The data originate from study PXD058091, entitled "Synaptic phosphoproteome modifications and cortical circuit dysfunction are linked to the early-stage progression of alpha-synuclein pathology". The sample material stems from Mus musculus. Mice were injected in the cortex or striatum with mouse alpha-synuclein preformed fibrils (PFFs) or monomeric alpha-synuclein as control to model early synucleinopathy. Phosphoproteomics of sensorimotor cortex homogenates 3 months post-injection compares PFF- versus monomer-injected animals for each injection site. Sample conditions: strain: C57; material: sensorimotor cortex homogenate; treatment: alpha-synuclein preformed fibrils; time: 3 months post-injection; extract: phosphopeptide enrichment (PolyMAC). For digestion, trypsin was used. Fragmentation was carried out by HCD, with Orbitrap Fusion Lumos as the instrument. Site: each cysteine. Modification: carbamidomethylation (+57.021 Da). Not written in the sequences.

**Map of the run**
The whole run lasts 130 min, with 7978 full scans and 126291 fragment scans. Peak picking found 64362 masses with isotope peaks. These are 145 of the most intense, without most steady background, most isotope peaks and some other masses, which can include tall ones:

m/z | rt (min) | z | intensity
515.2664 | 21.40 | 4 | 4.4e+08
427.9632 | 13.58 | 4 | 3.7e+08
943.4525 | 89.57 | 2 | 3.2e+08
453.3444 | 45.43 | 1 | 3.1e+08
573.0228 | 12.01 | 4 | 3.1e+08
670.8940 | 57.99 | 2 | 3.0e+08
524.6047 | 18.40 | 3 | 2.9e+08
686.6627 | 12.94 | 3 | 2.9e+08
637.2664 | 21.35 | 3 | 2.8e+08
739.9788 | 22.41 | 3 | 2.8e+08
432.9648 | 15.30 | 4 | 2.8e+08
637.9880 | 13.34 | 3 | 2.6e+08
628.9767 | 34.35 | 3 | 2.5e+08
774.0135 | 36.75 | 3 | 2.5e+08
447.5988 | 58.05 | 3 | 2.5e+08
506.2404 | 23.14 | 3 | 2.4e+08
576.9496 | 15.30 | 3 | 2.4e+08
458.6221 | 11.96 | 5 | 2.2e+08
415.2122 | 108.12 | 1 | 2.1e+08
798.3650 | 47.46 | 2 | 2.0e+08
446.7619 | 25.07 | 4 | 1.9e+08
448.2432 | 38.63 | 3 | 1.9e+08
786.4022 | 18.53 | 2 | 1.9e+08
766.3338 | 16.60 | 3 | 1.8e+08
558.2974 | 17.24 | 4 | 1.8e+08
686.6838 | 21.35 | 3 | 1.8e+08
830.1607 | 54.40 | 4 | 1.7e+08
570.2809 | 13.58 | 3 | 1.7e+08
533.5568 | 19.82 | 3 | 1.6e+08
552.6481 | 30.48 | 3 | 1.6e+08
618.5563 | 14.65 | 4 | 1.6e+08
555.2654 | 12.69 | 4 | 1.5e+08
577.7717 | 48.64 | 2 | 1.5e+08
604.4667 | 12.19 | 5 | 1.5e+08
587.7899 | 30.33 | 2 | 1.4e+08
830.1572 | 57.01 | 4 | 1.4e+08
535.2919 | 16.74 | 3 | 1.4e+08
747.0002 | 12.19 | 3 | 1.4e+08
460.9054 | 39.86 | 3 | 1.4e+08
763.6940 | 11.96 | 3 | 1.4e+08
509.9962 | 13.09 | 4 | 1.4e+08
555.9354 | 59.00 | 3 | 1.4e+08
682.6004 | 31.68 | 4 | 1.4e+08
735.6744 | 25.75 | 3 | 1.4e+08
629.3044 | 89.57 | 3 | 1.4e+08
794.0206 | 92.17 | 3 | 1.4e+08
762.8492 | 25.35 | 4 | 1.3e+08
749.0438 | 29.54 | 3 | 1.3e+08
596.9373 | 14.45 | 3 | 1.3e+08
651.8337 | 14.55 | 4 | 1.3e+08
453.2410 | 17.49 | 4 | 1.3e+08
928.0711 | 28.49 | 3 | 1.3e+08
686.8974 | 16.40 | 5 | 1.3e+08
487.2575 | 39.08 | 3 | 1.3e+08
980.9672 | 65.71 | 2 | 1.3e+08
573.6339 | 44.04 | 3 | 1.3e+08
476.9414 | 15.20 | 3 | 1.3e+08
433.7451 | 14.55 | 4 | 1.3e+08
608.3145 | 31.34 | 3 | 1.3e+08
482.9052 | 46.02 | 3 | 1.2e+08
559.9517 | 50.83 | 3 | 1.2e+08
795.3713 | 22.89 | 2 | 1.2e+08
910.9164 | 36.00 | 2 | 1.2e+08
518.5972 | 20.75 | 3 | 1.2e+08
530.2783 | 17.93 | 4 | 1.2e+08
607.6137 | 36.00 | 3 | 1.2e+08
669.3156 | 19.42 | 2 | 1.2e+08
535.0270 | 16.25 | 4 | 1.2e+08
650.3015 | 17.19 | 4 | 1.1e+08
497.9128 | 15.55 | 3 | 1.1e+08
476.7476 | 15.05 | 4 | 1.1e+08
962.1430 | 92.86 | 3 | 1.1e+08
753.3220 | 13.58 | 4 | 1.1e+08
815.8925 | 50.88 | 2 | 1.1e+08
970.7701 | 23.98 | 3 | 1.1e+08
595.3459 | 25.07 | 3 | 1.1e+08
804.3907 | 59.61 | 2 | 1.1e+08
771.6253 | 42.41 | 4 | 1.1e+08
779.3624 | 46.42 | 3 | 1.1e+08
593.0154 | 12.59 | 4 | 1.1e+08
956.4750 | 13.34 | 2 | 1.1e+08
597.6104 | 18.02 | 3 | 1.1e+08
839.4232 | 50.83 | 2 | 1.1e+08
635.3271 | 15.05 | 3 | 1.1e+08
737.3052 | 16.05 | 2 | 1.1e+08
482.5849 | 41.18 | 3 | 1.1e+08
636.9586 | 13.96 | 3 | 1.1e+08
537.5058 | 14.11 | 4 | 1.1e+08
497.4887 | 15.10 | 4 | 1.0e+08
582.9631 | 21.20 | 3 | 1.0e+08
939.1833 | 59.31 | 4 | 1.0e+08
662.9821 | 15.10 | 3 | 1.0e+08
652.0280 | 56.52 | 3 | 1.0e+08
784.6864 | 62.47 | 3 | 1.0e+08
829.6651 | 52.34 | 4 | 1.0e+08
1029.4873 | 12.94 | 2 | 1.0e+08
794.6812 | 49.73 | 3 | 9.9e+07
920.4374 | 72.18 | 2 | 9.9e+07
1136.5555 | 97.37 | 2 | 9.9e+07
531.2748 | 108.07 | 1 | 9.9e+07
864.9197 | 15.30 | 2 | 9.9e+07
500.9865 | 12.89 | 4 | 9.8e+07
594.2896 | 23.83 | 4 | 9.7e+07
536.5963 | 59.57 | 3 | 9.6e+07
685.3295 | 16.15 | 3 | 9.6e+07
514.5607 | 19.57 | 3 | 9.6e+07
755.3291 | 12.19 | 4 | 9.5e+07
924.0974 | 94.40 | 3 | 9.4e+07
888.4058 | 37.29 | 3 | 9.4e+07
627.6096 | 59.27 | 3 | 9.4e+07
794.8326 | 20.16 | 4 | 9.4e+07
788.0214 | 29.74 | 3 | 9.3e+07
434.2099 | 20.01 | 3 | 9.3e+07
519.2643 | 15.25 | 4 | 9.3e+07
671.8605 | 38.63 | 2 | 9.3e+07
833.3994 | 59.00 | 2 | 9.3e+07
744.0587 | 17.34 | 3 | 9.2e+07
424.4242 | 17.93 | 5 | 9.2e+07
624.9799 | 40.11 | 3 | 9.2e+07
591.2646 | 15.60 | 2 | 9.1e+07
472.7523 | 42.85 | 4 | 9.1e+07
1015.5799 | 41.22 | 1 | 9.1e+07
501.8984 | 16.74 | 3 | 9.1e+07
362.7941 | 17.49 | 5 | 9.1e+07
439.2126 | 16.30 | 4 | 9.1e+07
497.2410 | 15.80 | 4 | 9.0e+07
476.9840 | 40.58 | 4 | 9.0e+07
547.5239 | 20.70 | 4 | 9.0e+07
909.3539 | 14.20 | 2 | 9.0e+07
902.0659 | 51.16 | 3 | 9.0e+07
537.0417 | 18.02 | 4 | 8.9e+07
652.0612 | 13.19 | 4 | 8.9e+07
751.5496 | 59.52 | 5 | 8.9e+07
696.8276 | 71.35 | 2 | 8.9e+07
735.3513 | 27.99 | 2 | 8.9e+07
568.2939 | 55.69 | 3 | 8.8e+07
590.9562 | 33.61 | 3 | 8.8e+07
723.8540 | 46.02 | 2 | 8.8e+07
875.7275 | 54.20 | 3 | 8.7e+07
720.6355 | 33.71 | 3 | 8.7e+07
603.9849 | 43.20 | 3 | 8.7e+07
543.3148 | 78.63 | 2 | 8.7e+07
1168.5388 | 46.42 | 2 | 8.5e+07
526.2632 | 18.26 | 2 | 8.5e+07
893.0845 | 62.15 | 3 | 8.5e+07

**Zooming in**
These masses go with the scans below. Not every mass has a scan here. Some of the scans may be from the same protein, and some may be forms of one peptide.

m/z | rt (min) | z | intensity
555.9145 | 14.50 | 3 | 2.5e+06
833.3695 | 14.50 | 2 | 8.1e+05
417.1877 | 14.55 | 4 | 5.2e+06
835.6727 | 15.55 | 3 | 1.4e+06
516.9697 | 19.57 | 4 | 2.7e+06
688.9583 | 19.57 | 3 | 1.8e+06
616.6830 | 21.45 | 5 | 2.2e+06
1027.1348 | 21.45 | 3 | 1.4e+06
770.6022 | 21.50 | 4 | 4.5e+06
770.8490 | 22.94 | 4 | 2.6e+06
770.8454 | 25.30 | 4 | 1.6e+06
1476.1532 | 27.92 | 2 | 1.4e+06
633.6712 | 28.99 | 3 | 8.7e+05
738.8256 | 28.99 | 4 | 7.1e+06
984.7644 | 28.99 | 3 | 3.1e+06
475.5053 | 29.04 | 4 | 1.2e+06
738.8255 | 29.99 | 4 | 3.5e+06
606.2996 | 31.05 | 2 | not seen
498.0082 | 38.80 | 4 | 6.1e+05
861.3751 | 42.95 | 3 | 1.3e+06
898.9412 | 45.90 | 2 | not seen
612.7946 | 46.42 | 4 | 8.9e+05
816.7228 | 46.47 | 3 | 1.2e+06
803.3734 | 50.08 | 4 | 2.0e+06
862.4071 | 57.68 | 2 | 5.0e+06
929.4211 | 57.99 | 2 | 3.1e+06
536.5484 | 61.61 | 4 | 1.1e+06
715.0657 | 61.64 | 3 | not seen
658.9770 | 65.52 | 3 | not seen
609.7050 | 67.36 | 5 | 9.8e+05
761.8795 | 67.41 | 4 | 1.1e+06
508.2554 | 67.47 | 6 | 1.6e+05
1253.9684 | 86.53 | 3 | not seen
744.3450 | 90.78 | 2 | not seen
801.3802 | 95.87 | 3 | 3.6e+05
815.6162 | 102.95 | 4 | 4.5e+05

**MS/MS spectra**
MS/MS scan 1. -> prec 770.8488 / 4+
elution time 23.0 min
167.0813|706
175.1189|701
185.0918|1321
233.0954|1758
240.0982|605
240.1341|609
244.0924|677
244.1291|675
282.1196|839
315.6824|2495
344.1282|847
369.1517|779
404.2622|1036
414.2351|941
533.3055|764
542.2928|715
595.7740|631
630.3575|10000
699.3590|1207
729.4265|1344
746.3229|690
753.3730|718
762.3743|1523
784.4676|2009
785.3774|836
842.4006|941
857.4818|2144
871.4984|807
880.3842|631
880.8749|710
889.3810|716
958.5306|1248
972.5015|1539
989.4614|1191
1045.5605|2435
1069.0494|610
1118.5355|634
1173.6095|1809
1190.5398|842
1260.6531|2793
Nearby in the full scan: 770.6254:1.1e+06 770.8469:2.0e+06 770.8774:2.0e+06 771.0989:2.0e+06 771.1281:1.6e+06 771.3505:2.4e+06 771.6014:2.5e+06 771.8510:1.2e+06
Annotated peaks: 244.1291 b2, 414.2351 b4, 542.2928 b5, 595.7740 b11 2+, 746.3229 y14 2+, 785.3774 b7, 842.4006 b8, 880.3842 b25 3+, 880.8749 y17-NH3 2+, 889.3810 y17 2+, 989.4614 b9, 1190.5398 b11
Call: KDAVQQDGFNSLNTAHTTEN[Deamidated]HGTGNHSAQ (35%); alternatively KDAVQQDGFNSLNTAHTTENHGTGN[Deamidated]HSAQ (30%); alternatively KDAVQQDGFNSLN[Deamidated]TAHTTENHGTGNHSAQ (10%)
The fragments leave the site open.
Source protein: Serine/threonine-protein phosphatase 2B catalytic subunit beta isoform (Ppp3cb, P48453), if the peptide is right

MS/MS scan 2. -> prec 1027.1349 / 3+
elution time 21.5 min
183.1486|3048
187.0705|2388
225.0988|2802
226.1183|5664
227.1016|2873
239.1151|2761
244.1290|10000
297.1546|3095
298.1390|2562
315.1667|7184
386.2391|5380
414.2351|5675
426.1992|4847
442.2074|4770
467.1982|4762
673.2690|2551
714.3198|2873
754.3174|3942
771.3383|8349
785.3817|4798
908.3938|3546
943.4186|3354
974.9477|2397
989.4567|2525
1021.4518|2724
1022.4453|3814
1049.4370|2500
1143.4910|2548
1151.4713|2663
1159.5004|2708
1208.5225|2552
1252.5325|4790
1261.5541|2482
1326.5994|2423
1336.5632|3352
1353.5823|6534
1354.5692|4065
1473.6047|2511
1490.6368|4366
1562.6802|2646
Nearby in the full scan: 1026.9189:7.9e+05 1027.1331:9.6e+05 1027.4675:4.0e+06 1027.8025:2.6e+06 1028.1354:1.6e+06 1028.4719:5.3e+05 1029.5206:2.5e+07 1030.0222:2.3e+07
Annotated peaks: 187.0705 int(DA), 225.0988 int(HS), 226.1183 b2-H2O, 227.1016 b2-NH3, 239.1151 int(HT), 244.1290 b2, 297.1546 b3-H2O, 298.1390 b3-NH3, 315.1667 b3, 386.2391 a4, 414.2351 b4, 442.2074 y4, 714.3198 y7, 754.3174 y8-NH3, 771.3383 y8, 785.3817 b7, 908.3938 y9, 989.4567 b9, 1021.4518 precursor-NH3 3+, 1022.4453 y10, 1151.4713 y11, 1252.5325 y12, 1336.5632 y13-NH3, 1353.5823 y13, 1473.6047 y14-NH3, 1490.6368 y14
Call: KDAVQQDGFNSLNTAHTTENHGTGNHSAQ (99%)
Source protein: Serine/threonine-protein phosphatase 2B catalytic subunit beta isoform (Ppp3cb, P48453)

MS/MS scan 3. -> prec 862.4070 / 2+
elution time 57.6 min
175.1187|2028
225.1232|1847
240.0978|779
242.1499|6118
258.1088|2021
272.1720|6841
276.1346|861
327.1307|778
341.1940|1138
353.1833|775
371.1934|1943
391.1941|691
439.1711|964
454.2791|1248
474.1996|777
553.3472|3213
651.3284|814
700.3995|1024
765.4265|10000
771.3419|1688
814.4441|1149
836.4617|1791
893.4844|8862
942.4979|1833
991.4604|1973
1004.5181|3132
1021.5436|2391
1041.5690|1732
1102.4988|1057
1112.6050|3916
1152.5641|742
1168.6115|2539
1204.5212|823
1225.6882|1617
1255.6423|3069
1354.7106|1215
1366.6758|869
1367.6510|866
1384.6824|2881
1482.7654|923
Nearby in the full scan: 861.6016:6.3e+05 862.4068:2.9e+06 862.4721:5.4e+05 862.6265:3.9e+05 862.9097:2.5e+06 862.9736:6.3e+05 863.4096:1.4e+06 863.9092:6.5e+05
Annotated peaks: 175.1187 y1, 225.1232 b2-NH3, 240.0978 int(QE-H2O), 242.1499 b2, 258.1088 int(QE), 272.1720 y2, 276.1346 int(FQ), 341.1940 y3-H3PO4, 353.1833 b3-H2O, 371.1934 b3, 439.1711 y3, 454.2791 y4-H3PO4, 553.3472 y5-H3PO4, 651.3284 y5, 765.4265 y7-H3PO4, 836.4617 y8-H3PO4, 893.4844 y9-H3PO4, 991.4604 y9, 1021.5436 y10-H3PO4, 1102.4988 y10-NH3, 1168.6115 y11-H3PO4, 1255.6423 y12-H3PO4, 1384.6824 y13-H3PO4
Call: LQESFQGAPDVIS[Phospho]PR (99%)
Source protein: Tripartite motif-containing protein 46 (Trim46, Q7TNM2)

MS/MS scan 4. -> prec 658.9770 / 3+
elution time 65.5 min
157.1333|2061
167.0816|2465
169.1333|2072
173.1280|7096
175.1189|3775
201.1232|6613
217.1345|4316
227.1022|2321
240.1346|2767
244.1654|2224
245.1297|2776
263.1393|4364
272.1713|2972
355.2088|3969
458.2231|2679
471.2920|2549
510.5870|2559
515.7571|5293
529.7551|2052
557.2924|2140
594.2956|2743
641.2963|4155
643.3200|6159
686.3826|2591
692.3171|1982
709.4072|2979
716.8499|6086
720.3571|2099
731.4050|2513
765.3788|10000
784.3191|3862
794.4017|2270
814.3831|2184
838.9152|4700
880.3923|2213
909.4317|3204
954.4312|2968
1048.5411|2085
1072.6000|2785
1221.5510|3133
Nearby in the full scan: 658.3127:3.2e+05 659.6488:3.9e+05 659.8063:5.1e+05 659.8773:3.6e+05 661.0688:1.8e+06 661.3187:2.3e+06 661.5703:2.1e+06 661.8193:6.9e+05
Annotated peaks: 173.1280 a2, 175.1189 y1, 201.1232 b2, 217.1345 int(FP-CO), 245.1297 int(FP), 272.1713 y2, 355.2088 y6 2+, 643.3200 y11-H3PO4 2+, 709.4072 y6, 716.8499 y12-H3PO4 2+, 765.3788 y13-H3PO4 2+, 838.9152 y14-H3PO4 2+
Call: TVFPFSYQES[Phospho]PPRSPR (60%); alternatively TVFPFS[Phospho]YQESPPRSPR (30%)
The fragments leave the site open.
Source protein: 5'-AMP-activated protein kinase subunit gamma-2 (Prkag2, Q91WG5)
Looks chimeric with: GDRDDGPAVAIDLSGFNEK/3 at m/z 659.32, with 784.3191 b8, 794.4017 y7, 909.4317 y8, 954.4312 b10

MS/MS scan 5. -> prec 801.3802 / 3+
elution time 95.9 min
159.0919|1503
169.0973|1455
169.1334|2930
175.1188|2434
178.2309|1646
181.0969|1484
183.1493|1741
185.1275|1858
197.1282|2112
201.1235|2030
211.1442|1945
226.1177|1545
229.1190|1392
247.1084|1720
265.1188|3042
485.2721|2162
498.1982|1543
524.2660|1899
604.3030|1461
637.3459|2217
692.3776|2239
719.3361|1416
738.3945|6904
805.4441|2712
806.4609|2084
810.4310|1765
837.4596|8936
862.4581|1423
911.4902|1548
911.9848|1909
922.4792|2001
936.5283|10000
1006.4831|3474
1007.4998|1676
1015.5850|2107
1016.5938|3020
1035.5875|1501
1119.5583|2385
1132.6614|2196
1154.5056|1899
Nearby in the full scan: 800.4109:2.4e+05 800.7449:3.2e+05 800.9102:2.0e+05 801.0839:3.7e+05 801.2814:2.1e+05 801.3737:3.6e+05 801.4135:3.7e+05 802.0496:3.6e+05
Annotated peaks: 159.0919 imm(W), 169.1334 int(PV-CO), 175.1188 y1, 183.1493 int(PL-CO), 197.1282 int(PV), 201.1235 int(VT), 211.1442 int(PL), 265.1188 a2, 524.2660 y3, 637.3459 y4, 738.3945 y5, 837.4596 y6, 936.5283 y7, 1035.5875 y8, 1132.6614 y9
Call: EYGS[Phospho]PLKAYT[Phospho]PVVVTLWYR (65%); alternatively EYGS[Phospho]PLKAY[Phospho]TPVVVTLWYR (10%); alternatively EY[Phospho]GS[Phospho]PLKAYTPVVVTLWYR (5%)
The fragments leave the site open.
Source protein: Cyclin-dependent kinase 11B (Cdk11b, P24788), if the peptide is right

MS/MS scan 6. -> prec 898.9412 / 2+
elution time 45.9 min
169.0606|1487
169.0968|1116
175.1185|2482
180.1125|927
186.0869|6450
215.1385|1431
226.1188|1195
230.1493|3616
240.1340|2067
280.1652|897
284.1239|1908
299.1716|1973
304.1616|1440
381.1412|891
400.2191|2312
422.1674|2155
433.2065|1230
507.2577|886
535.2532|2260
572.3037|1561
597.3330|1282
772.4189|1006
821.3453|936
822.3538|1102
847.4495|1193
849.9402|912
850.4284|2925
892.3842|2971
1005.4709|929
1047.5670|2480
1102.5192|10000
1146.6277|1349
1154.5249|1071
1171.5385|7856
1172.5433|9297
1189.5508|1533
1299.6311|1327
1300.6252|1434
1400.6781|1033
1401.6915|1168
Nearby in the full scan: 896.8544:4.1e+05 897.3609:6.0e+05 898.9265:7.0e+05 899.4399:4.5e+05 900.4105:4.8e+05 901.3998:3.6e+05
Annotated peaks: 847.4495 y7, 849.9402 precursor-H3PO4 2+, 1047.5670 y9, 1146.6277 y10
Call: S[Phospho]SPADLVTVTDQKVEK (50%); alternatively SS[Phospho]PADLVTVTDQKVEK (10%)
The fragments leave the site open.
Source protein: Inositol monophosphatase 1 (Impa1, O55023), if the peptide is right

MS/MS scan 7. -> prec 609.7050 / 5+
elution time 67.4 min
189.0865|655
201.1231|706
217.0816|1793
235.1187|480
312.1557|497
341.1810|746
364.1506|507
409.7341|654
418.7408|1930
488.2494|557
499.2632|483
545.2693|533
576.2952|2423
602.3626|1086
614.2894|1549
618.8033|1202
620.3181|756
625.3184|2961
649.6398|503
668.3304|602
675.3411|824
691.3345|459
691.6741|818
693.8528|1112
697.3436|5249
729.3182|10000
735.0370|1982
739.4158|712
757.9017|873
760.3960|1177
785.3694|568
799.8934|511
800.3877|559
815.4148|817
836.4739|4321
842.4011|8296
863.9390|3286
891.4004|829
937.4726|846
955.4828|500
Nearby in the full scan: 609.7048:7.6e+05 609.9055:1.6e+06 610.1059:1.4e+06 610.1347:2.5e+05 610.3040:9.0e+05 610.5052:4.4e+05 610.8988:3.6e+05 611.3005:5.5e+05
Annotated peaks: 189.0865 int(SE-CO), 201.1231 int(IS), 217.0816 int(SE), 235.1187 int(PH), 341.1810 int(PDK), 364.1506 int(SEF), 409.7341 y7-H2O 2+, 418.7408 y7 2+, 488.2494 int(FPDK), 499.2632 b4, 545.2693 int(PDKFG), 576.2952 y15 3+, 602.3626 y5, 614.2894 b5, 620.3181 y11 2+, 625.3184 y16 3+, 668.3304 y17 3+, 693.8528 y12 2+, 697.3436 y18 3+, 729.3182 b6, 735.0370 y19 3+, 739.4158 y6, 757.9017 y13 2+, 815.4148 y14 2+, 836.4739 y7, 842.4011 b7, 863.9390 y15 2+, 937.4726 y16 2+, 955.4828 b8
Call: DRINDDLISEFPDKFGSCVPHTTRPK (99%)
Source protein: Disks large homolog 2 (Dlg2, Q91XM9)

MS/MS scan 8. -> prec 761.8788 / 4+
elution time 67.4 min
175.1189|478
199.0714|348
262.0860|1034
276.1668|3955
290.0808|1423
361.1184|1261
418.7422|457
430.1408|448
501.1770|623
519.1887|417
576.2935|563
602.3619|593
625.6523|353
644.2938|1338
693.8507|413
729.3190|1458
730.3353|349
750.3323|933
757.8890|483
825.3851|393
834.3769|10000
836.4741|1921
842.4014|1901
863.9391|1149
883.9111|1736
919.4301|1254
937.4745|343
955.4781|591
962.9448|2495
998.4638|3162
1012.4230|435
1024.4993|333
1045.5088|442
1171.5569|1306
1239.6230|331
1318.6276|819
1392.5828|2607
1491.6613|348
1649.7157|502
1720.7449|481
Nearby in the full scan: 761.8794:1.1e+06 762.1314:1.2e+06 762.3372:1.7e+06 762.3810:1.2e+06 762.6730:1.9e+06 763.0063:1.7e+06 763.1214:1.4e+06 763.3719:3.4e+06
The same neutral mass as scan 7, at another charge and at about the same time. Recurring here: scan 7's b8, y5, y7, y7 2+, y12 2+, y15 2+, y15 3+ and y16 2+.
Annotated peaks: 418.7422 y7 2+, 576.2935 y15 3+, 602.3619 y5, 693.8507 y12 2+, 729.3190 b6, 836.4741 y7, 842.4014 b7, 863.9391 y15 2+, 937.4745 y16 2+, 955.4781 b8, 1024.4993 b9-H2O, 1045.5088 y18 2+, 1171.5569 b10, 1239.6230 y11, 1318.6276 b11
Call: DRINDDLISEFPDKFGSCVPHTTRPK (90%)
Source protein: Disks large homolog 2 (Dlg2, Q91XM9)

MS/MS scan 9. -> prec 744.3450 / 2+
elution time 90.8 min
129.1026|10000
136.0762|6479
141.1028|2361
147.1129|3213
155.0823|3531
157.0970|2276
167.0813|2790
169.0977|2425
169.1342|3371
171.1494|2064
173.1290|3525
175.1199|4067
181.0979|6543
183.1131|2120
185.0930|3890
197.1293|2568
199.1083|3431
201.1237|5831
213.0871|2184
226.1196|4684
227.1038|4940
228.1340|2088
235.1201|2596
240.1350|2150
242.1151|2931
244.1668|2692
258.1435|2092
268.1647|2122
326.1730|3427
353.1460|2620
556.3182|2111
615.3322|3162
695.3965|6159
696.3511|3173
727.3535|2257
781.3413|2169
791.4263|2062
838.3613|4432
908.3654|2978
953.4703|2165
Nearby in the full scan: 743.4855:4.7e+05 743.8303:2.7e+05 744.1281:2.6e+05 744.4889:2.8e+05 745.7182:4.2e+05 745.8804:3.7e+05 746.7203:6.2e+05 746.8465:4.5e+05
Annotated peaks: nothing assigned
Call: no peptide assigned

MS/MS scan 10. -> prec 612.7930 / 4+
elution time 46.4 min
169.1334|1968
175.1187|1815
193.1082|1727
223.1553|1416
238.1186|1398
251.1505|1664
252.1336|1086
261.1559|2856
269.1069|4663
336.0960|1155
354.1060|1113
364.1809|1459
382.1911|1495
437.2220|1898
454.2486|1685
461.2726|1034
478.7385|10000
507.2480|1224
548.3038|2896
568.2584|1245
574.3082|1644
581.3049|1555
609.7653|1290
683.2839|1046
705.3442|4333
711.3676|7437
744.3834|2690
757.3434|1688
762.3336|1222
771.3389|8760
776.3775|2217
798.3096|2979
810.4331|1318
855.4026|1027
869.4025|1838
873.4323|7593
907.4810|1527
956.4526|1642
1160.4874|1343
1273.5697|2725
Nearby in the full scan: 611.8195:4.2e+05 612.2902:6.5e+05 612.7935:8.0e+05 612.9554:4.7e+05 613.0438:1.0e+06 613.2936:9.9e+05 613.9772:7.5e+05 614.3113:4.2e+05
Annotated peaks: 261.1559 y2, 269.1069 b2, 364.1809 b3-H2O, 382.1911 b3, 454.2486 y8 2+, 461.2726 y4, 548.3038 y5, 568.2584 b5, 609.7653 b10 2+, 683.2839 b6, 711.3676 y6, 762.3336 b13-H2O 2+, 771.3389 b13 2+, 798.3096 b7, 810.4331 y7, 869.4025 b15 2+, 907.4810 y8
Call: HMLGEDDYTRPPEPVYSTVNK (99%)
Source protein: Disks large homolog 2 (Dlg2, Q91XM9)

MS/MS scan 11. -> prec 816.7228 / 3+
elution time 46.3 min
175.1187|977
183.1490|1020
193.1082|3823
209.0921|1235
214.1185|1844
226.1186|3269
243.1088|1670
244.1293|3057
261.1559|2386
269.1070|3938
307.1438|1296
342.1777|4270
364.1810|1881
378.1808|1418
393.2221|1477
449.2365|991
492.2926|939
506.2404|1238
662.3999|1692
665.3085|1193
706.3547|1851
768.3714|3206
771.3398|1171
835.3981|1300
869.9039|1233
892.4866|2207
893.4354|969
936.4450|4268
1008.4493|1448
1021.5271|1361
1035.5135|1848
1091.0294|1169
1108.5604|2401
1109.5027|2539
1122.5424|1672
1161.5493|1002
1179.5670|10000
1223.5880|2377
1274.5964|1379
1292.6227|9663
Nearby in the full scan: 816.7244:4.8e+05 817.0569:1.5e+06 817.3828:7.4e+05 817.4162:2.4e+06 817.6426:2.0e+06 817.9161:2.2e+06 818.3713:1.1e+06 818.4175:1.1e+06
Same neutral mass as scan 10, at another charge and at about the same time. Shared peaks include that scan's b2, b13 2+ and y2.
Annotated peaks: 244.1293 y2-NH3, 261.1559 y2, 269.1070 b2, 364.1810 b3-H2O, 771.3398 b13 2+
Call: HMLGEDDYTRPPEPVYSTVNK (60%)
Source protein: Disks large homolog 2 (Dlg2, Q91XM9), if the peptide is right
Looks chimeric with: VNQIGSVTESLQACK/2 at m/z 817.41, with 214.1185 b2, 307.1438 y2, 342.1777 b3, 378.1808 y3, 506.2404 y4, 706.3547 y6, 835.3981 y7, 936.4450 y8, 1035.5135 y9, 1122.5424 y10, 1179.5670 y11

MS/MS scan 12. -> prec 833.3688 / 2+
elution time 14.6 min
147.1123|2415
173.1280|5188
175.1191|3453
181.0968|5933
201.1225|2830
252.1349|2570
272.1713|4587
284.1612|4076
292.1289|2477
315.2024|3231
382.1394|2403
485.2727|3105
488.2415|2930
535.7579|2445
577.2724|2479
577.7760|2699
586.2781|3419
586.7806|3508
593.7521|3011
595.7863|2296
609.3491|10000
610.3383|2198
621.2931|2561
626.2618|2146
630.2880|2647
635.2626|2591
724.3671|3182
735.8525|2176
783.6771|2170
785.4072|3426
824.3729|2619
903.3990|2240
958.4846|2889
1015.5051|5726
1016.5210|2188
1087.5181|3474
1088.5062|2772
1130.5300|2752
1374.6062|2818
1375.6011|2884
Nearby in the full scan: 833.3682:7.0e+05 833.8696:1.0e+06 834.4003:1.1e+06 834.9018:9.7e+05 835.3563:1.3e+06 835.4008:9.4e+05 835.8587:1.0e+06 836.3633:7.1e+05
Annotated peaks: 175.1191 y1, 272.1713 y2, 292.1289 b2, 609.3491 y5, 621.2931 y11-H2O 2+, 630.2880 y11 2+, 724.3671 y6, 958.4846 y8, 1015.5051 y9, 1130.5300 y10, 1374.6062 y12, 1375.6011 y12 isotope
Call: YQDEDGPHDHSLPR (99%)
Source protein: Disks large homolog 2 (Dlg2, Q91XM9)

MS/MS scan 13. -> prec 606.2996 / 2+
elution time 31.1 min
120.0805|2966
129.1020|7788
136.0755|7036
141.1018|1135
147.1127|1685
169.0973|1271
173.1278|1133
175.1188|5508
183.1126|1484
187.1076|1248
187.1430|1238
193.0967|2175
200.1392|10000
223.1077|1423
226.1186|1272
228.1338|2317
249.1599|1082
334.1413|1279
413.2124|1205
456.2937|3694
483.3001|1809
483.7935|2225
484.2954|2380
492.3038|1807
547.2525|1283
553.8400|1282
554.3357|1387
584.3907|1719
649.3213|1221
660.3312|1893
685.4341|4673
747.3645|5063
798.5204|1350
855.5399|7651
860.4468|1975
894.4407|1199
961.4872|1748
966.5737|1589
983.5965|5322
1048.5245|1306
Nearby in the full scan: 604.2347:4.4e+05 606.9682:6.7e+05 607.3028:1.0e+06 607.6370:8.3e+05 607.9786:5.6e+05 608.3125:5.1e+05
Annotated peaks: 136.0755 imm(Y), 175.1188 y1, 223.1077 a2, 334.1413 b3-H2O, 547.2525 y4, 660.3312 y5, 747.3645 y6, 860.4468 y7, 961.4872 y8, 1048.5245 y9
Call: YSTISLQEDR (99%)
Source protein: Hyccin 2 (Hycc2, Q8C729)

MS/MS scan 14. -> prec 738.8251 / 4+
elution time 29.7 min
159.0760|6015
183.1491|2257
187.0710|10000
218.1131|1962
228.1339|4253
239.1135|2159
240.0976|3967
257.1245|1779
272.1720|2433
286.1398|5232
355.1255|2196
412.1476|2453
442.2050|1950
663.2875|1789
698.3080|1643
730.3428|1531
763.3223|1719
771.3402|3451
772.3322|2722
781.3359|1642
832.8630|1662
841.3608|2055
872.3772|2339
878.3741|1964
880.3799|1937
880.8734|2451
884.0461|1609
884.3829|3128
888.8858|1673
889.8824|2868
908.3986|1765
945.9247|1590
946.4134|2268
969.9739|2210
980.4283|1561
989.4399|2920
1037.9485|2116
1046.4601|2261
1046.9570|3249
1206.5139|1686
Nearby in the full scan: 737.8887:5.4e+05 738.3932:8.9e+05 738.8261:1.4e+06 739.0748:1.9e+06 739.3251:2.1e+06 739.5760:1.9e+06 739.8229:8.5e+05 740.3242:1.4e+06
Annotated peaks: 159.0760 a2, 187.0710 b2, 218.1131 y2, 228.1339 int(VQ), 239.1135 int(HT), 257.1245 int(QQ), 286.1398 b3, 442.2050 y4, 771.3402 y8, 772.3322 y15-H2O 2+, 781.3359 y15 2+, 880.3799 y17-H2O 2+, 880.8734 y17-NH3 2+, 908.3986 y9, 945.9247 y18 2+, 946.4134 y27 3+, 980.4283 y19-H2O 2+, 989.4399 y19 2+, 1037.9485 y20-NH3 2+, 1046.4601 y20 2+, 1046.9570 y20 2+ isotope
Call: DAVQQDGFNSLN[Deamidated]TAHTTENHGTGNHSAQ (35%); alternatively DAVQQDGFN[Deamidated]SLNTAHTTENHGTGNHSAQ (25%); alternatively DAVQQDGFNSLNTAHTTEN[Deamidated]HGTGNHSAQ (10%)
The fragments leave the site open.
Source protein: Serine/threonine-protein phosphatase 2B catalytic subunit beta isoform (Ppp3cb, P48453), if the peptide is right

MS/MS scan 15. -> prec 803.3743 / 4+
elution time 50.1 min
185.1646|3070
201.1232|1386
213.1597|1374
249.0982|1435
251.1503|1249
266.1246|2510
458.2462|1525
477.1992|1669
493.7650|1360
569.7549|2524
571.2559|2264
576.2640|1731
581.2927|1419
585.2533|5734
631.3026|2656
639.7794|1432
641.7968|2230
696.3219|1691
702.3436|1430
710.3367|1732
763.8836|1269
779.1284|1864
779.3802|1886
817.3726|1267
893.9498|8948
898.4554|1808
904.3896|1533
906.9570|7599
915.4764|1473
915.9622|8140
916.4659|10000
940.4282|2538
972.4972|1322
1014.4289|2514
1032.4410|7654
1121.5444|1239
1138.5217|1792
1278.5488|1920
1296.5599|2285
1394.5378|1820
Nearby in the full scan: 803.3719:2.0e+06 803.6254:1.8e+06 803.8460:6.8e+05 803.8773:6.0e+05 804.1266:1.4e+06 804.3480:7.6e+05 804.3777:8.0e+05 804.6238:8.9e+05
Annotated peaks: 249.0982 b2-NH3, 266.1246 b2, 458.2462 y8 2+, 493.7650 y9 2+, 585.2533 b10 2+, 641.7968 b11 2+, 898.4554 y8-NH3, 904.3896 b8, 915.9622 y17-H3PO4 2+, 916.4659 y17-H3PO4 2+ isotope, 1014.4289 b9-H2O, 1032.4410 b9
Call: HQETYGSTQHLPYS[Phospho]EVVTSAPGTMTRPR (55%); alternatively HQETYGSTQHLPYSEVVTS[Phospho]APGTMTRPR (20%); alternatively HQETYGSTQHLPYSEVVT[Phospho]SAPGTMTRPR (15%)
The fragments leave the site open.
Source protein: RIKEN cDNA D430041D05 gene (D430041D05Rik, A0A2R8VKG2)

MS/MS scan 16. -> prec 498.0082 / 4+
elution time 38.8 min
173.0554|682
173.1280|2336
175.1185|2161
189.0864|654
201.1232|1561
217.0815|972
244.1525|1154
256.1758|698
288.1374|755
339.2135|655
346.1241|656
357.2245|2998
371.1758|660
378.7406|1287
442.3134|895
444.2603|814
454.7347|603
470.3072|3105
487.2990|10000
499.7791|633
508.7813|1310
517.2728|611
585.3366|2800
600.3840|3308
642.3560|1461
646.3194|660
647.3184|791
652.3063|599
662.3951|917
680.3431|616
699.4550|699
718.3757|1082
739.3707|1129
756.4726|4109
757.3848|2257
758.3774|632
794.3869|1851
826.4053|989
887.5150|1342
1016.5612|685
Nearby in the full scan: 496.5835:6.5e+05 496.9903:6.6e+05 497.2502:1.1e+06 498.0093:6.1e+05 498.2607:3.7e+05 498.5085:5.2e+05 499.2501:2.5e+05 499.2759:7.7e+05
Annotated peaks: 173.0554 int(DG), 173.1280 int(VT-CO), 175.1185 y1, 189.0864 int(SE-CO), 201.1232 int(VT), 217.0815 int(SE), 244.1525 y4 2+, 256.1758 b2, 288.1374 int(MGV), 339.2135 b3-H2O, 346.1241 int(SEE), 357.2245 b3, 378.7406 y7 2+, 442.3134 a4, 444.2603 y8 2+, 470.3072 b4, 487.2990 y4, 499.7791 y9-H2O 2+, 508.7813 y9 2+, 585.3366 b5, 600.3840 y5, 642.3560 b6, 699.4550 y6, 739.3707 b7-H2O, 756.4726 y7, 757.3848 b7, 826.4053 b8-H2O, 887.5150 y8, 1016.5612 y9
Call: RVTLDGDSEEMGVIPSKR (99%)
Source protein: Disks large homolog 2 (Dlg2, Q91XM9)

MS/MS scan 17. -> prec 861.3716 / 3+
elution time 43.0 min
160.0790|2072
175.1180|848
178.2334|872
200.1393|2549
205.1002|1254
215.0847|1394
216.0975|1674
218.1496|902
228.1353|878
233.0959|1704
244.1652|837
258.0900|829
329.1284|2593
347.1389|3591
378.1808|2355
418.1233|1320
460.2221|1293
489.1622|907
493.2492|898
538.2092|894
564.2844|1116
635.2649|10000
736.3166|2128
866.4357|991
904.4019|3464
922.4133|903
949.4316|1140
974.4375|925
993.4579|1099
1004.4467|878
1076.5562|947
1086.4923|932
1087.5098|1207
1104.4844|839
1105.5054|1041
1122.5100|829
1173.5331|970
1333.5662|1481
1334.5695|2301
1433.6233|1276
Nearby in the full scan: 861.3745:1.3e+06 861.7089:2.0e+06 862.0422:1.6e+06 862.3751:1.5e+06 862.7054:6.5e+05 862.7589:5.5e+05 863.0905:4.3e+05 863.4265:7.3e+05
Annotated peaks: 200.1393 y2-H2O, 205.1002 a2, 215.0847 b2-H2O, 216.0975 int(TN), 218.1496 y2, 228.1353 int(NL), 233.0959 b2, 258.0900 int(PC), 329.1284 b3-H2O, 347.1389 b3, 378.1808 y3, 418.1233 int(PCC), 460.2221 b4, 489.1622 int(PCCA), 538.2092 y4, 635.2649 y5, 736.3166 y6, 904.4019 y8, 1333.5662 y12-H3PO4, 1334.5695 y12-H3PO4 isotope
Call: MTNLQAAQGHVSCLS[Phospho]PATPCCAK (95%)
Source protein: Adhesion G protein-coupled receptor A1 (Adgra1, Q8C4G9)

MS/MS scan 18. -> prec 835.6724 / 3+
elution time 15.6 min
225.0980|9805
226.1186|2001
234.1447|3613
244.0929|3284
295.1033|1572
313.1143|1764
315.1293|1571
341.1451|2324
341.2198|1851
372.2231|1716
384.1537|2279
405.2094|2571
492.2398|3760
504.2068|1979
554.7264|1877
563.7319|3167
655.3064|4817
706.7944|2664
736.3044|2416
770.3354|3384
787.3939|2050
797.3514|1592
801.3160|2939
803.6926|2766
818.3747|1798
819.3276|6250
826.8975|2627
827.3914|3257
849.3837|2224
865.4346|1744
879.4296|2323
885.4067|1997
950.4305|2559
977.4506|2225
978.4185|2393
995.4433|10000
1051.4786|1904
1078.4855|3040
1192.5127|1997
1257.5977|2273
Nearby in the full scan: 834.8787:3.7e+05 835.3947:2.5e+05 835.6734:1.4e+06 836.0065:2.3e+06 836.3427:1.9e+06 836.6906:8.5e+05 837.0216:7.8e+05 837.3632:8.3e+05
Annotated peaks: 225.0980 b2, 226.1186 int(PQ), 234.1447 y2, 244.0929 int(QD), 341.1451 int(PQD), 405.2094 y4, 492.2398 y5, 504.2068 int(PQDY), 563.7319 b11-H2O 2+, 655.3064 y6, 706.7944 b14-H3PO4 2+, 770.3354 y7, 801.3160 b8-H2O, 819.3276 b8, 978.4185 y9-NH3, 995.4433 y9, 1078.4855 y10-H3PO4, 1192.5127 y11-H3PO4
Call: HSGFSTSDHSTANT[Phospho]PQDYSGNSK (35%); alternatively HSGFSTSDHS[Phospho]TANTPQDYSGNSK (30%); alternatively HSGFSTSDHST[Phospho]ANTPQDYSGNSK (15%)
The fragments leave the site open.
Source protein: Phosphatidylinositol-3-phosphate phosphatase MTMR7 (Mtmr7, Q9Z2C9), if the peptide is right

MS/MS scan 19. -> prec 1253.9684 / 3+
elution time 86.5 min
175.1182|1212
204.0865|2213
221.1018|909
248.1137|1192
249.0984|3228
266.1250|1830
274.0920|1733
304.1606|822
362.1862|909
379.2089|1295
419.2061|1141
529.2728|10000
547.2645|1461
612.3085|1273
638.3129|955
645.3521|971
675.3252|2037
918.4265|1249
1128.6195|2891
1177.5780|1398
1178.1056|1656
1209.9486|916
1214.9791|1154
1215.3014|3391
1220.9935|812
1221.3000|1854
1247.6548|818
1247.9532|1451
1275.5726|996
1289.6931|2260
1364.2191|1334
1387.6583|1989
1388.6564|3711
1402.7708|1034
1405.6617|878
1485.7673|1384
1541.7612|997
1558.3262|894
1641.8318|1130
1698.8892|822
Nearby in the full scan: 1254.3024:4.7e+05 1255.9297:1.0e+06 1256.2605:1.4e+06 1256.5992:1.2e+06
Annotated peaks: 175.1182 y1, 248.1137 b2-H2O, 249.0984 b2-NH3, 266.1250 b2, 304.1606 y2, 362.1862 b3-NH3, 379.2089 b3, 419.2061 b4-NH3, 529.2728 y4, 547.2645 b5-NH3, 612.3085 y5-H3PO4, 645.3521 y11-H3PO4 2+, 675.3252 b6-NH3, 1128.6195 y20-H3PO4 2+, 1178.1056 b22-NH3 2+, 1247.9532 precursor-NH3 3+, 1275.5726 b12-NH3, 1289.6931 y11-H3PO4, 1387.6583 y11, 1388.6564 b13-NH3, 1402.7708 y12-H3PO4, 1405.6617 b13, 1641.8318 y30-H3PO4 2+, 1698.8892 y14
Call: QHLGQQGADEEVIPVTQETVVLPIPVRDT[Phospho]PQER via the M+1 peak (80%); alternatively QHLGQQGADEEVIPVTQ[Deamidated]ETVVLPIPVRDT[Phospho]PQER (5%)
Deamidation and a 13C precursor both add about 1 Da.
Source protein: RIKEN cDNA D430041D05 gene (D430041D05Rik, A0A2R8VKG2)

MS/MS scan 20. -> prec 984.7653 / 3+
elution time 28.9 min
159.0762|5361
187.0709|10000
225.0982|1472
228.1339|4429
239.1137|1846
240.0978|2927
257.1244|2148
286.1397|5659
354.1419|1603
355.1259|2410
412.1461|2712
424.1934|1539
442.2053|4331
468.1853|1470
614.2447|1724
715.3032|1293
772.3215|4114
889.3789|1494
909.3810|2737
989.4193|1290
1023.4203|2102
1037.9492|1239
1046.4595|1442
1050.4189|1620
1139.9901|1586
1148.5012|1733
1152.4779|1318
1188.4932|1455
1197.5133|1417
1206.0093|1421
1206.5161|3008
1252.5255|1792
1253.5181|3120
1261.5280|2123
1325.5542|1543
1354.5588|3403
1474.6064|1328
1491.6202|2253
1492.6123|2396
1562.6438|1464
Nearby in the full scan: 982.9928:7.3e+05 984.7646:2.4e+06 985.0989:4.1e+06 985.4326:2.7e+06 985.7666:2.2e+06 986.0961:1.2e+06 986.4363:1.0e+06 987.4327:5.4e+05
Annotated peaks: 159.0762 a2, 187.0709 b2, 225.0982 int(HS), 228.1339 int(VQ), 239.1137 int(HT), 257.1244 int(QQ), 286.1397 b3, 424.1934 y4-H2O, 442.2053 y4, 614.2447 y6, 715.3032 y7, 772.3215 y8, 889.3789 y17 2+, 909.3810 y9, 1023.4203 y10, 1037.9492 y20-NH3 2+, 1046.4595 y20 2+, 1139.9901 y22-NH3 2+, 1148.5012 y22 2+, 1152.4779 y11, 1197.5133 y23-NH3 2+, 1206.0093 y23 2+, 1206.5161 y23 2+ isotope, 1253.5181 y12, 1261.5280 y24-NH3 2+, 1325.5542 y25-NH3 2+, 1354.5588 y13, 1474.6064 y14-NH3, 1491.6202 y14, 1492.6123 y14 isotope, 1562.6438 y15
Call: DAVQQDGFNSLNTAHTTENHGTGN[Deamidated]HSAQ (95%)
Source protein: Serine/threonine-protein phosphatase 2B catalytic subunit beta isoform (Ppp3cb, P48453)

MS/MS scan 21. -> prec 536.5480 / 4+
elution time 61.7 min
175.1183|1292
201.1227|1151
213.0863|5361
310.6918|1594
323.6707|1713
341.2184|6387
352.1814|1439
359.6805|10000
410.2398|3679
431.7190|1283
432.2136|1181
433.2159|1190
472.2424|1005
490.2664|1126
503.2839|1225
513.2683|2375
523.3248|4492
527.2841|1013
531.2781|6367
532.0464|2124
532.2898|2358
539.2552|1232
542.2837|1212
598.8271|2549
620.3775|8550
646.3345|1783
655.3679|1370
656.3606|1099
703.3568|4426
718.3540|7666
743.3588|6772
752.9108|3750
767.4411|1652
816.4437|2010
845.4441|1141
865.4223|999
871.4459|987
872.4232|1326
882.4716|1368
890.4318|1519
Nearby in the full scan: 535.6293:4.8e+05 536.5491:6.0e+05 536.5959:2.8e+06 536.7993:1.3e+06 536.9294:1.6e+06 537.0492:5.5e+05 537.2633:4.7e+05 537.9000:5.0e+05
Annotated peaks: 175.1183 y1, 323.6707 y5 2+, 352.1814 y6 2+, 532.0464 precursor-H2O 4+, 532.2898 precursor-NH3 4+, 542.2837 b9-H2O 2+, 598.8271 b10-H2O 2+, 646.3345 y5, 655.3679 b11-H2O 2+, 703.3568 y6, 816.4437 y7
Call: QEINYTRPVIILGPMKDR (60%)
Source protein: Disks large homolog 2 (Dlg2, Q91XM9), if the peptide is right

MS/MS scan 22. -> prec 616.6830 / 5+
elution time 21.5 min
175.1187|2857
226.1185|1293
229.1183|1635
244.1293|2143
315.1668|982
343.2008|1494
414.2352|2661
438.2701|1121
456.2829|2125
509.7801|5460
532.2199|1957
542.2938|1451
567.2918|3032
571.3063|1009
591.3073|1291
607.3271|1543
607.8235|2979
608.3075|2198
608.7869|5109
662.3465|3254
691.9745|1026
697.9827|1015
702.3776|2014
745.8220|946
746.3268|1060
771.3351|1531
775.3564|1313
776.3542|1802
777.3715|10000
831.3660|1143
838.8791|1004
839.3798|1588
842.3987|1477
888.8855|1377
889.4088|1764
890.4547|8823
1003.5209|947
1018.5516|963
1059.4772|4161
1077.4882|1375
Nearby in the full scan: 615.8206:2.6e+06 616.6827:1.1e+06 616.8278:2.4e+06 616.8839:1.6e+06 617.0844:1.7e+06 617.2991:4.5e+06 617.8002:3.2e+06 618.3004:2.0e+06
The same neutral mass as scan 2, at another charge and at about the same time. Recurring here: scan 2's b2, b3, b4 and y8.
Annotated peaks: 226.1185 b2-H2O, 244.1293 b2, 315.1668 b3, 414.2352 b4, 542.2938 b5, 745.8220 y14 2+, 746.3268 y14 2+ isotope, 771.3351 y8, 842.3987 b8, 888.8855 y17 2+, 1077.4882 b20-H2O 2+
Call: KDAVQQDGFNSLNTAHTTENHGTGNHSAQ (90%)
Source protein: Serine/threonine-protein phosphatase 2B catalytic subunit beta isoform (Ppp3cb, P48453)
Looks chimeric with: VDKLDASESLR/2 at m/z 616.83, with 175.1187 y1, 456.2829 b4, 571.3063 b5, 591.3073 y5, 662.3465 y6, 777.3715 y7, 890.4547 y8, 1018.5516 y9

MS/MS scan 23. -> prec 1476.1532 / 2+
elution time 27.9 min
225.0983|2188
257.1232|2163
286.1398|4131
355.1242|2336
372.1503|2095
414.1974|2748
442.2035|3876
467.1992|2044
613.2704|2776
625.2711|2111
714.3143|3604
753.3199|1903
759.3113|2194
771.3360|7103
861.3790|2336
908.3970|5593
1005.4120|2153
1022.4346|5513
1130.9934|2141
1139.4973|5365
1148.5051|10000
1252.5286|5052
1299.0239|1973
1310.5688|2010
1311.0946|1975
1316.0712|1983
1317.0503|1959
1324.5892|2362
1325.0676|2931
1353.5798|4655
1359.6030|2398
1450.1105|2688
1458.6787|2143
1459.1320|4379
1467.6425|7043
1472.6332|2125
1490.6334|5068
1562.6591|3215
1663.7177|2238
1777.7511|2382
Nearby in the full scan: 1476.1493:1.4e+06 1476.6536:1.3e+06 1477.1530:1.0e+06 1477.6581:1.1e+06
Relative to scan 20, this peptide measures about 0.98 Da lighter. The peaks in common include that scan's b3 and y4. Shifted by that mass: scan 20's y6 to 613.2704, y8 to 771.3360, y9 to 908.3970, y10 to 1022.4346, y12 to 1252.5286.
Annotated peaks: 225.0983 int(HS), 257.1232 int(QQ), 286.1398 b3, 372.1503 int(QQD), 414.1974 b4, 442.2035 y4, 613.2704 y6, 714.3143 b7, 753.3199 y8-H2O, 771.3360 y8, 861.3790 b8, 908.3970 y9, 1005.4120 y10-NH3, 1022.4346 y10, 1139.4973 y22-NH3 2+, 1252.5286 y12, 1324.5892 y25-H2O 2+, 1325.0676 y25-NH3 2+, 1353.5798 y13, 1467.6425 precursor-NH3 2+, 1472.6332 y14-H2O, 1490.6334 y14
Call: DAVQQDGFNSLNTAHTTENHGTGNHSAQ (90%)
Source protein: Serine/threonine-protein phosphatase 2B catalytic subunit beta isoform (Ppp3cb, P48453)

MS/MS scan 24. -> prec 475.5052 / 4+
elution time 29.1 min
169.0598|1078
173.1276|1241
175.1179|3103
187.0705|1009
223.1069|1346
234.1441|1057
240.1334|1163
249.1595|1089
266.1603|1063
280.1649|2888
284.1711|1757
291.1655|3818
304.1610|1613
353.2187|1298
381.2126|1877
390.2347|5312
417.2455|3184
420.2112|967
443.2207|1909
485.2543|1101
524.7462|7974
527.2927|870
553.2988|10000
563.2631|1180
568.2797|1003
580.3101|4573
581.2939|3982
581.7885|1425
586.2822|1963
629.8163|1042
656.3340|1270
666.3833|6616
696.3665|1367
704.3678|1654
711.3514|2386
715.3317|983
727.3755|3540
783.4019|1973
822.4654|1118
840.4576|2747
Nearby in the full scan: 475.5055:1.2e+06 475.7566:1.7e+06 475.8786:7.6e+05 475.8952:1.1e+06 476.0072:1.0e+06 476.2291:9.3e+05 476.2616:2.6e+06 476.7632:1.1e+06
Annotated peaks: 223.1069 a2, 266.1603 y2-H2O, 284.1711 y2, 527.2927 y4, 656.3340 y5, 704.3678 y12 2+, 727.3755 y6, 840.4576 y7
Call: YSLKPNDQILAEDKHK (90%)
Source protein: Adenosine kinase (Adk, P55264)
Looks chimeric with: EGVLYVGSK/2 at m/z 476.26, with 187.0705 b2, 234.1441 y2, 291.1655 y3, 390.2347 y4, 553.2988 y5, 666.3833 y6

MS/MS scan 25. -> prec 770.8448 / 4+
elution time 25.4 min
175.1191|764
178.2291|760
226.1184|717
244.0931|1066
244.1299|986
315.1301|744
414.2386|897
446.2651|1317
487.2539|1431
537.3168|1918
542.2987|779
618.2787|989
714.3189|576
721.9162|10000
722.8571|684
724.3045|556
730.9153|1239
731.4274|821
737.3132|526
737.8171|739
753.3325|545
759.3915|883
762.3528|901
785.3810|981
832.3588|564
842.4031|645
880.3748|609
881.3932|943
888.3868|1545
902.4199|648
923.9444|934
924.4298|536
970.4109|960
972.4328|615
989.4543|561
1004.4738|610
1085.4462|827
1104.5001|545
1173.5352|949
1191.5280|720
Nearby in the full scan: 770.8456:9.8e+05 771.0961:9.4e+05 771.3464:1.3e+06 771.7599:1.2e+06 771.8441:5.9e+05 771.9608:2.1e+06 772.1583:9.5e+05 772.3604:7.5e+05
Against scan 2, the neutral mass is about 0.97 Da heavier. The peaks in common include that scan's b2, b4, b7 and y7.
Annotated peaks: 226.1184 b2-H2O, 244.1299 b2, 414.2386 b4, 542.2987 b5, 714.3189 y7, 737.3132 y14-NH3 2+, 737.8171 y14-NH3 2+ isotope, 753.3325 y8-H2O, 785.3810 b7, 842.4031 b8, 880.3748 y17-NH3 2+, 1104.5001 b10, 1191.5280 b11
Call: KDAVQQDGFN[Deamidated]SLNTAHTTENHGTGNHSAQ (70%); alternatively KDAVQQDGFNSLNTAHTTEN[Deamidated]HGTGNHSAQ (10%)
The fragments leave the site open.
Source protein: Serine/threonine-protein phosphatase 2B catalytic subunit beta isoform (Ppp3cb, P48453)

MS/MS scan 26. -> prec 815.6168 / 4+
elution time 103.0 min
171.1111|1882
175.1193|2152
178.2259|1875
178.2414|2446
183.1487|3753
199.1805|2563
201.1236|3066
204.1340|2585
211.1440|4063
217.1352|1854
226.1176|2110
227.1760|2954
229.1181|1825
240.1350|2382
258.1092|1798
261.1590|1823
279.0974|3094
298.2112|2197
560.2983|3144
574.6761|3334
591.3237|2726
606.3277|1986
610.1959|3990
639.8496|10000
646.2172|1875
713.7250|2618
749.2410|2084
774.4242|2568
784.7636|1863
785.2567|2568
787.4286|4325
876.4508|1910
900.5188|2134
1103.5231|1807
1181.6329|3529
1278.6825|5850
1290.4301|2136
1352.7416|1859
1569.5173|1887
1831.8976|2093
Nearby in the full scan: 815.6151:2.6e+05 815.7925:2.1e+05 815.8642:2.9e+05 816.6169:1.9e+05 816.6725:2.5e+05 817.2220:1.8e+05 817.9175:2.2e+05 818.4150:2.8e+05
Annotated peaks: 204.1340 y2, 258.1092 int(GAE), 279.0974 b2, 591.3237 y11 2+, 606.3277 y6, 639.8496 y12 2+, 713.7250 b13 2+, 749.2410 b14 2+, 784.7636 b15 2+, 787.4286 y15-H2O 2+, 1181.6329 y11, 1278.6825 y12
Call: YDPDSGHDS[Phospho]GAEDAAVEALPPFAFLTIGMGK via the M+1 peak (45%); alternatively YDPDS[Phospho]GHDSGAEDAAVEALPPFAFLTIGMGK via the M+1 peak (40%)
The fragments leave the site open.
Source protein: Tripartite motif-containing protein 46 (Trim46, Q7TNM2)

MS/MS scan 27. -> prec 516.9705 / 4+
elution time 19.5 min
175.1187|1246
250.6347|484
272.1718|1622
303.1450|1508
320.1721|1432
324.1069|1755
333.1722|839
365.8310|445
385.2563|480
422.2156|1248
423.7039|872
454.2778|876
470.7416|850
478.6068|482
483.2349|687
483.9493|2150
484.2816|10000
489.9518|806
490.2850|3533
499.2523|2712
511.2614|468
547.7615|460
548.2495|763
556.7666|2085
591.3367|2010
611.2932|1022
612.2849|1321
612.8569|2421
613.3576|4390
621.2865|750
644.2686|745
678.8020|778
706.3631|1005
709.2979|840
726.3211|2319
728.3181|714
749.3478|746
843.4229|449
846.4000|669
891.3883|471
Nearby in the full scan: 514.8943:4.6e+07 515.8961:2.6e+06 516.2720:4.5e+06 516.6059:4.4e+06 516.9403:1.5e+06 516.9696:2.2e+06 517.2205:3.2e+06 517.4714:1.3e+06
Annotated peaks: 175.1187 y1, 272.1718 y2, 303.1450 b2-NH3, 320.1721 b2, 365.8310 y9 3+, 385.2563 y3, 422.2156 y7-H3PO4 2+, 454.2778 y4-H3PO4, 470.7416 y8-H3PO4 2+, 483.2349 b3, 499.2523 y9-H3PO4 2+, 556.7666 y10-H3PO4 2+, 591.3367 y5-H3PO4, 611.2932 b4, 621.2865 y11-H3PO4 2+, 678.8020 y12-H3PO4 2+, 706.3631 y6-H3PO4, 709.2979 b5-NH3, 726.3211 b5, 843.4229 y7-H3PO4
Call: YRYQDEDGPHDHS[Phospho]LPR (99%)
Source protein: Disks large homolog 2 (Dlg2, Q91XM9)

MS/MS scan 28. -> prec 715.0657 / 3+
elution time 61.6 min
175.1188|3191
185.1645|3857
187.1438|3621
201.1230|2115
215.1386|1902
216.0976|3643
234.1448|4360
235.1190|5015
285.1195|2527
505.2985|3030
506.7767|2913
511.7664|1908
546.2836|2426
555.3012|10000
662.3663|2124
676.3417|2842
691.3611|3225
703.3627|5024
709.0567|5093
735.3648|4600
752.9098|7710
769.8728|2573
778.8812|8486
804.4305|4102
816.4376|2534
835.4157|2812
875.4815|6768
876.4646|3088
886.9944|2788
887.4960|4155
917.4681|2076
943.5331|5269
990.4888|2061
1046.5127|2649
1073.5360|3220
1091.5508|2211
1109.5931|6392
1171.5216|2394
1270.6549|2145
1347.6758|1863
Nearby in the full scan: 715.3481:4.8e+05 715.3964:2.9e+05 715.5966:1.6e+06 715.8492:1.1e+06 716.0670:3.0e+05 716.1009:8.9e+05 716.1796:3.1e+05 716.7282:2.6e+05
Annotated peaks: 175.1188 y1, 709.0567 precursor-H2O 3+, 816.4376 y7, 886.9944 y15 2+, 887.4960 y15 2+ isotope, 943.5331 y16 2+
Call: QEINYTRPVIILGPMKDR (90%)
Source protein: Disks large homolog 2 (Dlg2, Q91XM9)

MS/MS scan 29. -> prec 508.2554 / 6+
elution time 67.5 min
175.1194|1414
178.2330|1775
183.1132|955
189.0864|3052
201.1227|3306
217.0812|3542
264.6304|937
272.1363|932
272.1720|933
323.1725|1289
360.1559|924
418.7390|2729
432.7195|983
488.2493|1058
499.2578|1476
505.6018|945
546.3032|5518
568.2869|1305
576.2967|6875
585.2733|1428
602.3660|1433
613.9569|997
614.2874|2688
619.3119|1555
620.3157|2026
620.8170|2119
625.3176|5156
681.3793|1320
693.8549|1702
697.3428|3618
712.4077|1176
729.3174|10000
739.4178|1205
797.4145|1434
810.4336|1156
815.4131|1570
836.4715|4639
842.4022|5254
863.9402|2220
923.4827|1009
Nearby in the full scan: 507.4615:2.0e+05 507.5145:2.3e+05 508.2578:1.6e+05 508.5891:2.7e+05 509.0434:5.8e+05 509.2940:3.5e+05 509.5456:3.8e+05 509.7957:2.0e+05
Same neutral mass as scan 7, in a different charge state and at about the same time. Recurring here: scan 7's y7 2+, y11 2+, y12 2+, y14 2+, y15 2+, y15 3+, y16 3+ and y18 3+.
Annotated peaks: 183.1132 int(IS-H2O), 189.0864 int(SE-CO), 201.1227 int(IS), 217.0812 int(SE), 272.1363 b2, 360.1559 int(FPD), 418.7390 y7 2+, 488.2493 int(FPDK), 499.2578 b4, 505.6018 y13 3+, 576.2967 y15 3+, 602.3660 y5, 614.2874 b5, 620.3157 y11 2+, 620.8170 y11 2+ isotope, 625.3176 y16 3+, 693.8549 y12 2+, 697.3428 y18 3+, 729.3174 b6, 739.4178 y6, 815.4131 y14 2+, 836.4715 y7, 842.4022 b7, 863.9402 y15 2+
Call: DRINDDLISEFPDKFGSCVPHTTRPK (99%)
Source protein: Disks large homolog 2 (Dlg2, Q91XM9)

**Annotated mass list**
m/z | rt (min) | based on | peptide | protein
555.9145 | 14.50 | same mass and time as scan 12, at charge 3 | YQDEDGPHDHSLPR | Dlg2
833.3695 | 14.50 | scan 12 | YQDEDGPHDHSLPR | Dlg2
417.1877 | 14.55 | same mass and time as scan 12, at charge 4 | YQDEDGPHDHSLPR | Dlg2
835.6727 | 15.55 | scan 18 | HSGFSTSDHSTANT[Phospho]PQDYSGNSK (only a guess) | Mtmr7, if the peptide is right
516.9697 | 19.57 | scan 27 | YRYQDEDGPHDHS[Phospho]LPR | Dlg2
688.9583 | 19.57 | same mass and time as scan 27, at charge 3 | YRYQDEDGPHDHS[Phospho]LPR | Dlg2
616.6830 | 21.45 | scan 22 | KDAVQQDGFNSLNTAHTTENHGTGNHSAQ | Ppp3cb
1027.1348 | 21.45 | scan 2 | KDAVQQDGFNSLNTAHTTENHGTGNHSAQ | Ppp3cb
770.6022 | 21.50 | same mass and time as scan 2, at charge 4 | KDAVQQDGFNSLNTAHTTENHGTGNHSAQ | Ppp3cb
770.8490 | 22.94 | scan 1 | KDAVQQDGFNSLNTAHTTEN[Deamidated]HGTGNHSAQ (only a guess) | Ppp3cb, if the peptide is right
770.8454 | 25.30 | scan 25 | KDAVQQDGFN[Deamidated]SLNTAHTTENHGTGNHSAQ (site uncertain) | Ppp3cb
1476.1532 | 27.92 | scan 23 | DAVQQDGFNSLNTAHTTENHGTGNHSAQ | Ppp3cb
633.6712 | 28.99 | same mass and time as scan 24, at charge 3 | YSLKPNDQILAEDKHK | Adk
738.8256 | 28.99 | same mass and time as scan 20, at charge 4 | DAVQQDGFNSLNTAHTTENHGTGN[Deamidated]HSAQ | Ppp3cb
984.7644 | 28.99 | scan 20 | DAVQQDGFNSLNTAHTTENHGTGN[Deamidated]HSAQ | Ppp3cb
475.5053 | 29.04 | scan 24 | YSLKPNDQILAEDKHK | Adk
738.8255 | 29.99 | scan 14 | DAVQQDGFNSLN[Deamidated]TAHTTENHGTGNHSAQ (only a guess) | Ppp3cb, if the peptide is right
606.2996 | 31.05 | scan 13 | YSTISLQEDR | Hycc2
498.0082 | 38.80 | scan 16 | RVTLDGDSEEMGVIPSKR | Dlg2
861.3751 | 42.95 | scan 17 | MTNLQAAQGHVSCLS[Phospho]PATPCCAK | Adgra1
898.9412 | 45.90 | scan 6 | S[Phospho]SPADLVTVTDQKVEK (only a guess) | Impa1, if the peptide is right
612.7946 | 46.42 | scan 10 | HMLGEDDYTRPPEPVYSTVNK | Dlg2
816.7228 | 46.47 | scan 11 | HMLGEDDYTRPPEPVYSTVNK (uncertain) | Dlg2, if the peptide is right
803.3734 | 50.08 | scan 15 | HQETYGSTQHLPYS[Phospho]EVVTSAPGTMTRPR (site uncertain) | RIKEN cDNA D430041D05 gene (A0A2R8VKG2)
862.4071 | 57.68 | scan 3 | LQESFQGAPDVIS[Phospho]PR | Trim46
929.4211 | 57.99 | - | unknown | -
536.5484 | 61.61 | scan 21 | QEINYTRPVIILGPMKDR (uncertain) | Dlg2, if the peptide is right
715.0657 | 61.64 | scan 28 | QEINYTRPVIILGPMKDR | Dlg2
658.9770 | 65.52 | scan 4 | TVFPFSYQES[Phospho]PPRSPR (site uncertain) | Prkag2
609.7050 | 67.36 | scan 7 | DRINDDLISEFPDKFGSCVPHTTRPK | Dlg2
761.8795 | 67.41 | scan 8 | DRINDDLISEFPDKFGSCVPHTTRPK | Dlg2
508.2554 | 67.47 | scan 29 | DRINDDLISEFPDKFGSCVPHTTRPK | Dlg2
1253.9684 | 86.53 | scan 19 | QHLGQQGADEEVIPVTQETVVLPIPVRDT[Phospho]PQER via the M+1 peak (uncertain) | RIKEN cDNA D430041D05 gene (A0A2R8VKG2)
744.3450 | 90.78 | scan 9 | unknown | -
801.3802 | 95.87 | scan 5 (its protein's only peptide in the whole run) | EYGS[Phospho]PLKAYT[Phospho]PVVVTLWYR (uncertain) | Cdk11b, if the peptide is right (rests on one peptide)
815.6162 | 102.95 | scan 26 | YDPDSGHDS[Phospho]GAEDAAVEALPPFAFLTIGMGK via the M+1 peak (site uncertain) | Trim46

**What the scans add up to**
- Scans 2, 20, 22, 23 and 25: 2 peptides of Serine/threonine-protein phosphatase 2B catalytic subunit beta isoform (Ppp3cb, P48453). These scans cover residues 497-525 of its 525 residues. Scans 1 and 14 may belong here too.
- Scans 3 and 26: 2 peptides of Tripartite motif-containing protein 46 (Trim46, Q7TNM2). These scans cover residues 615-660 of its 759 residues.
- Scans 7, 8, 10, 12, 16, 27, 28 and 29: 6 peptides of Disks large homolog 2 (Dlg2, Q91XM9). These scans cover residues 16-31, 333-353, 583-600 and 657-698 of its 852 residues. Scans 11 and 21 may belong here too.
- Scans 15 and 19: 2 peptides of RIKEN cDNA D430041D05 gene (D430041D05Rik, A0A2R8VKG2). These scans cover residues 1486-1518 and 1825-1852 of its 2099 residues.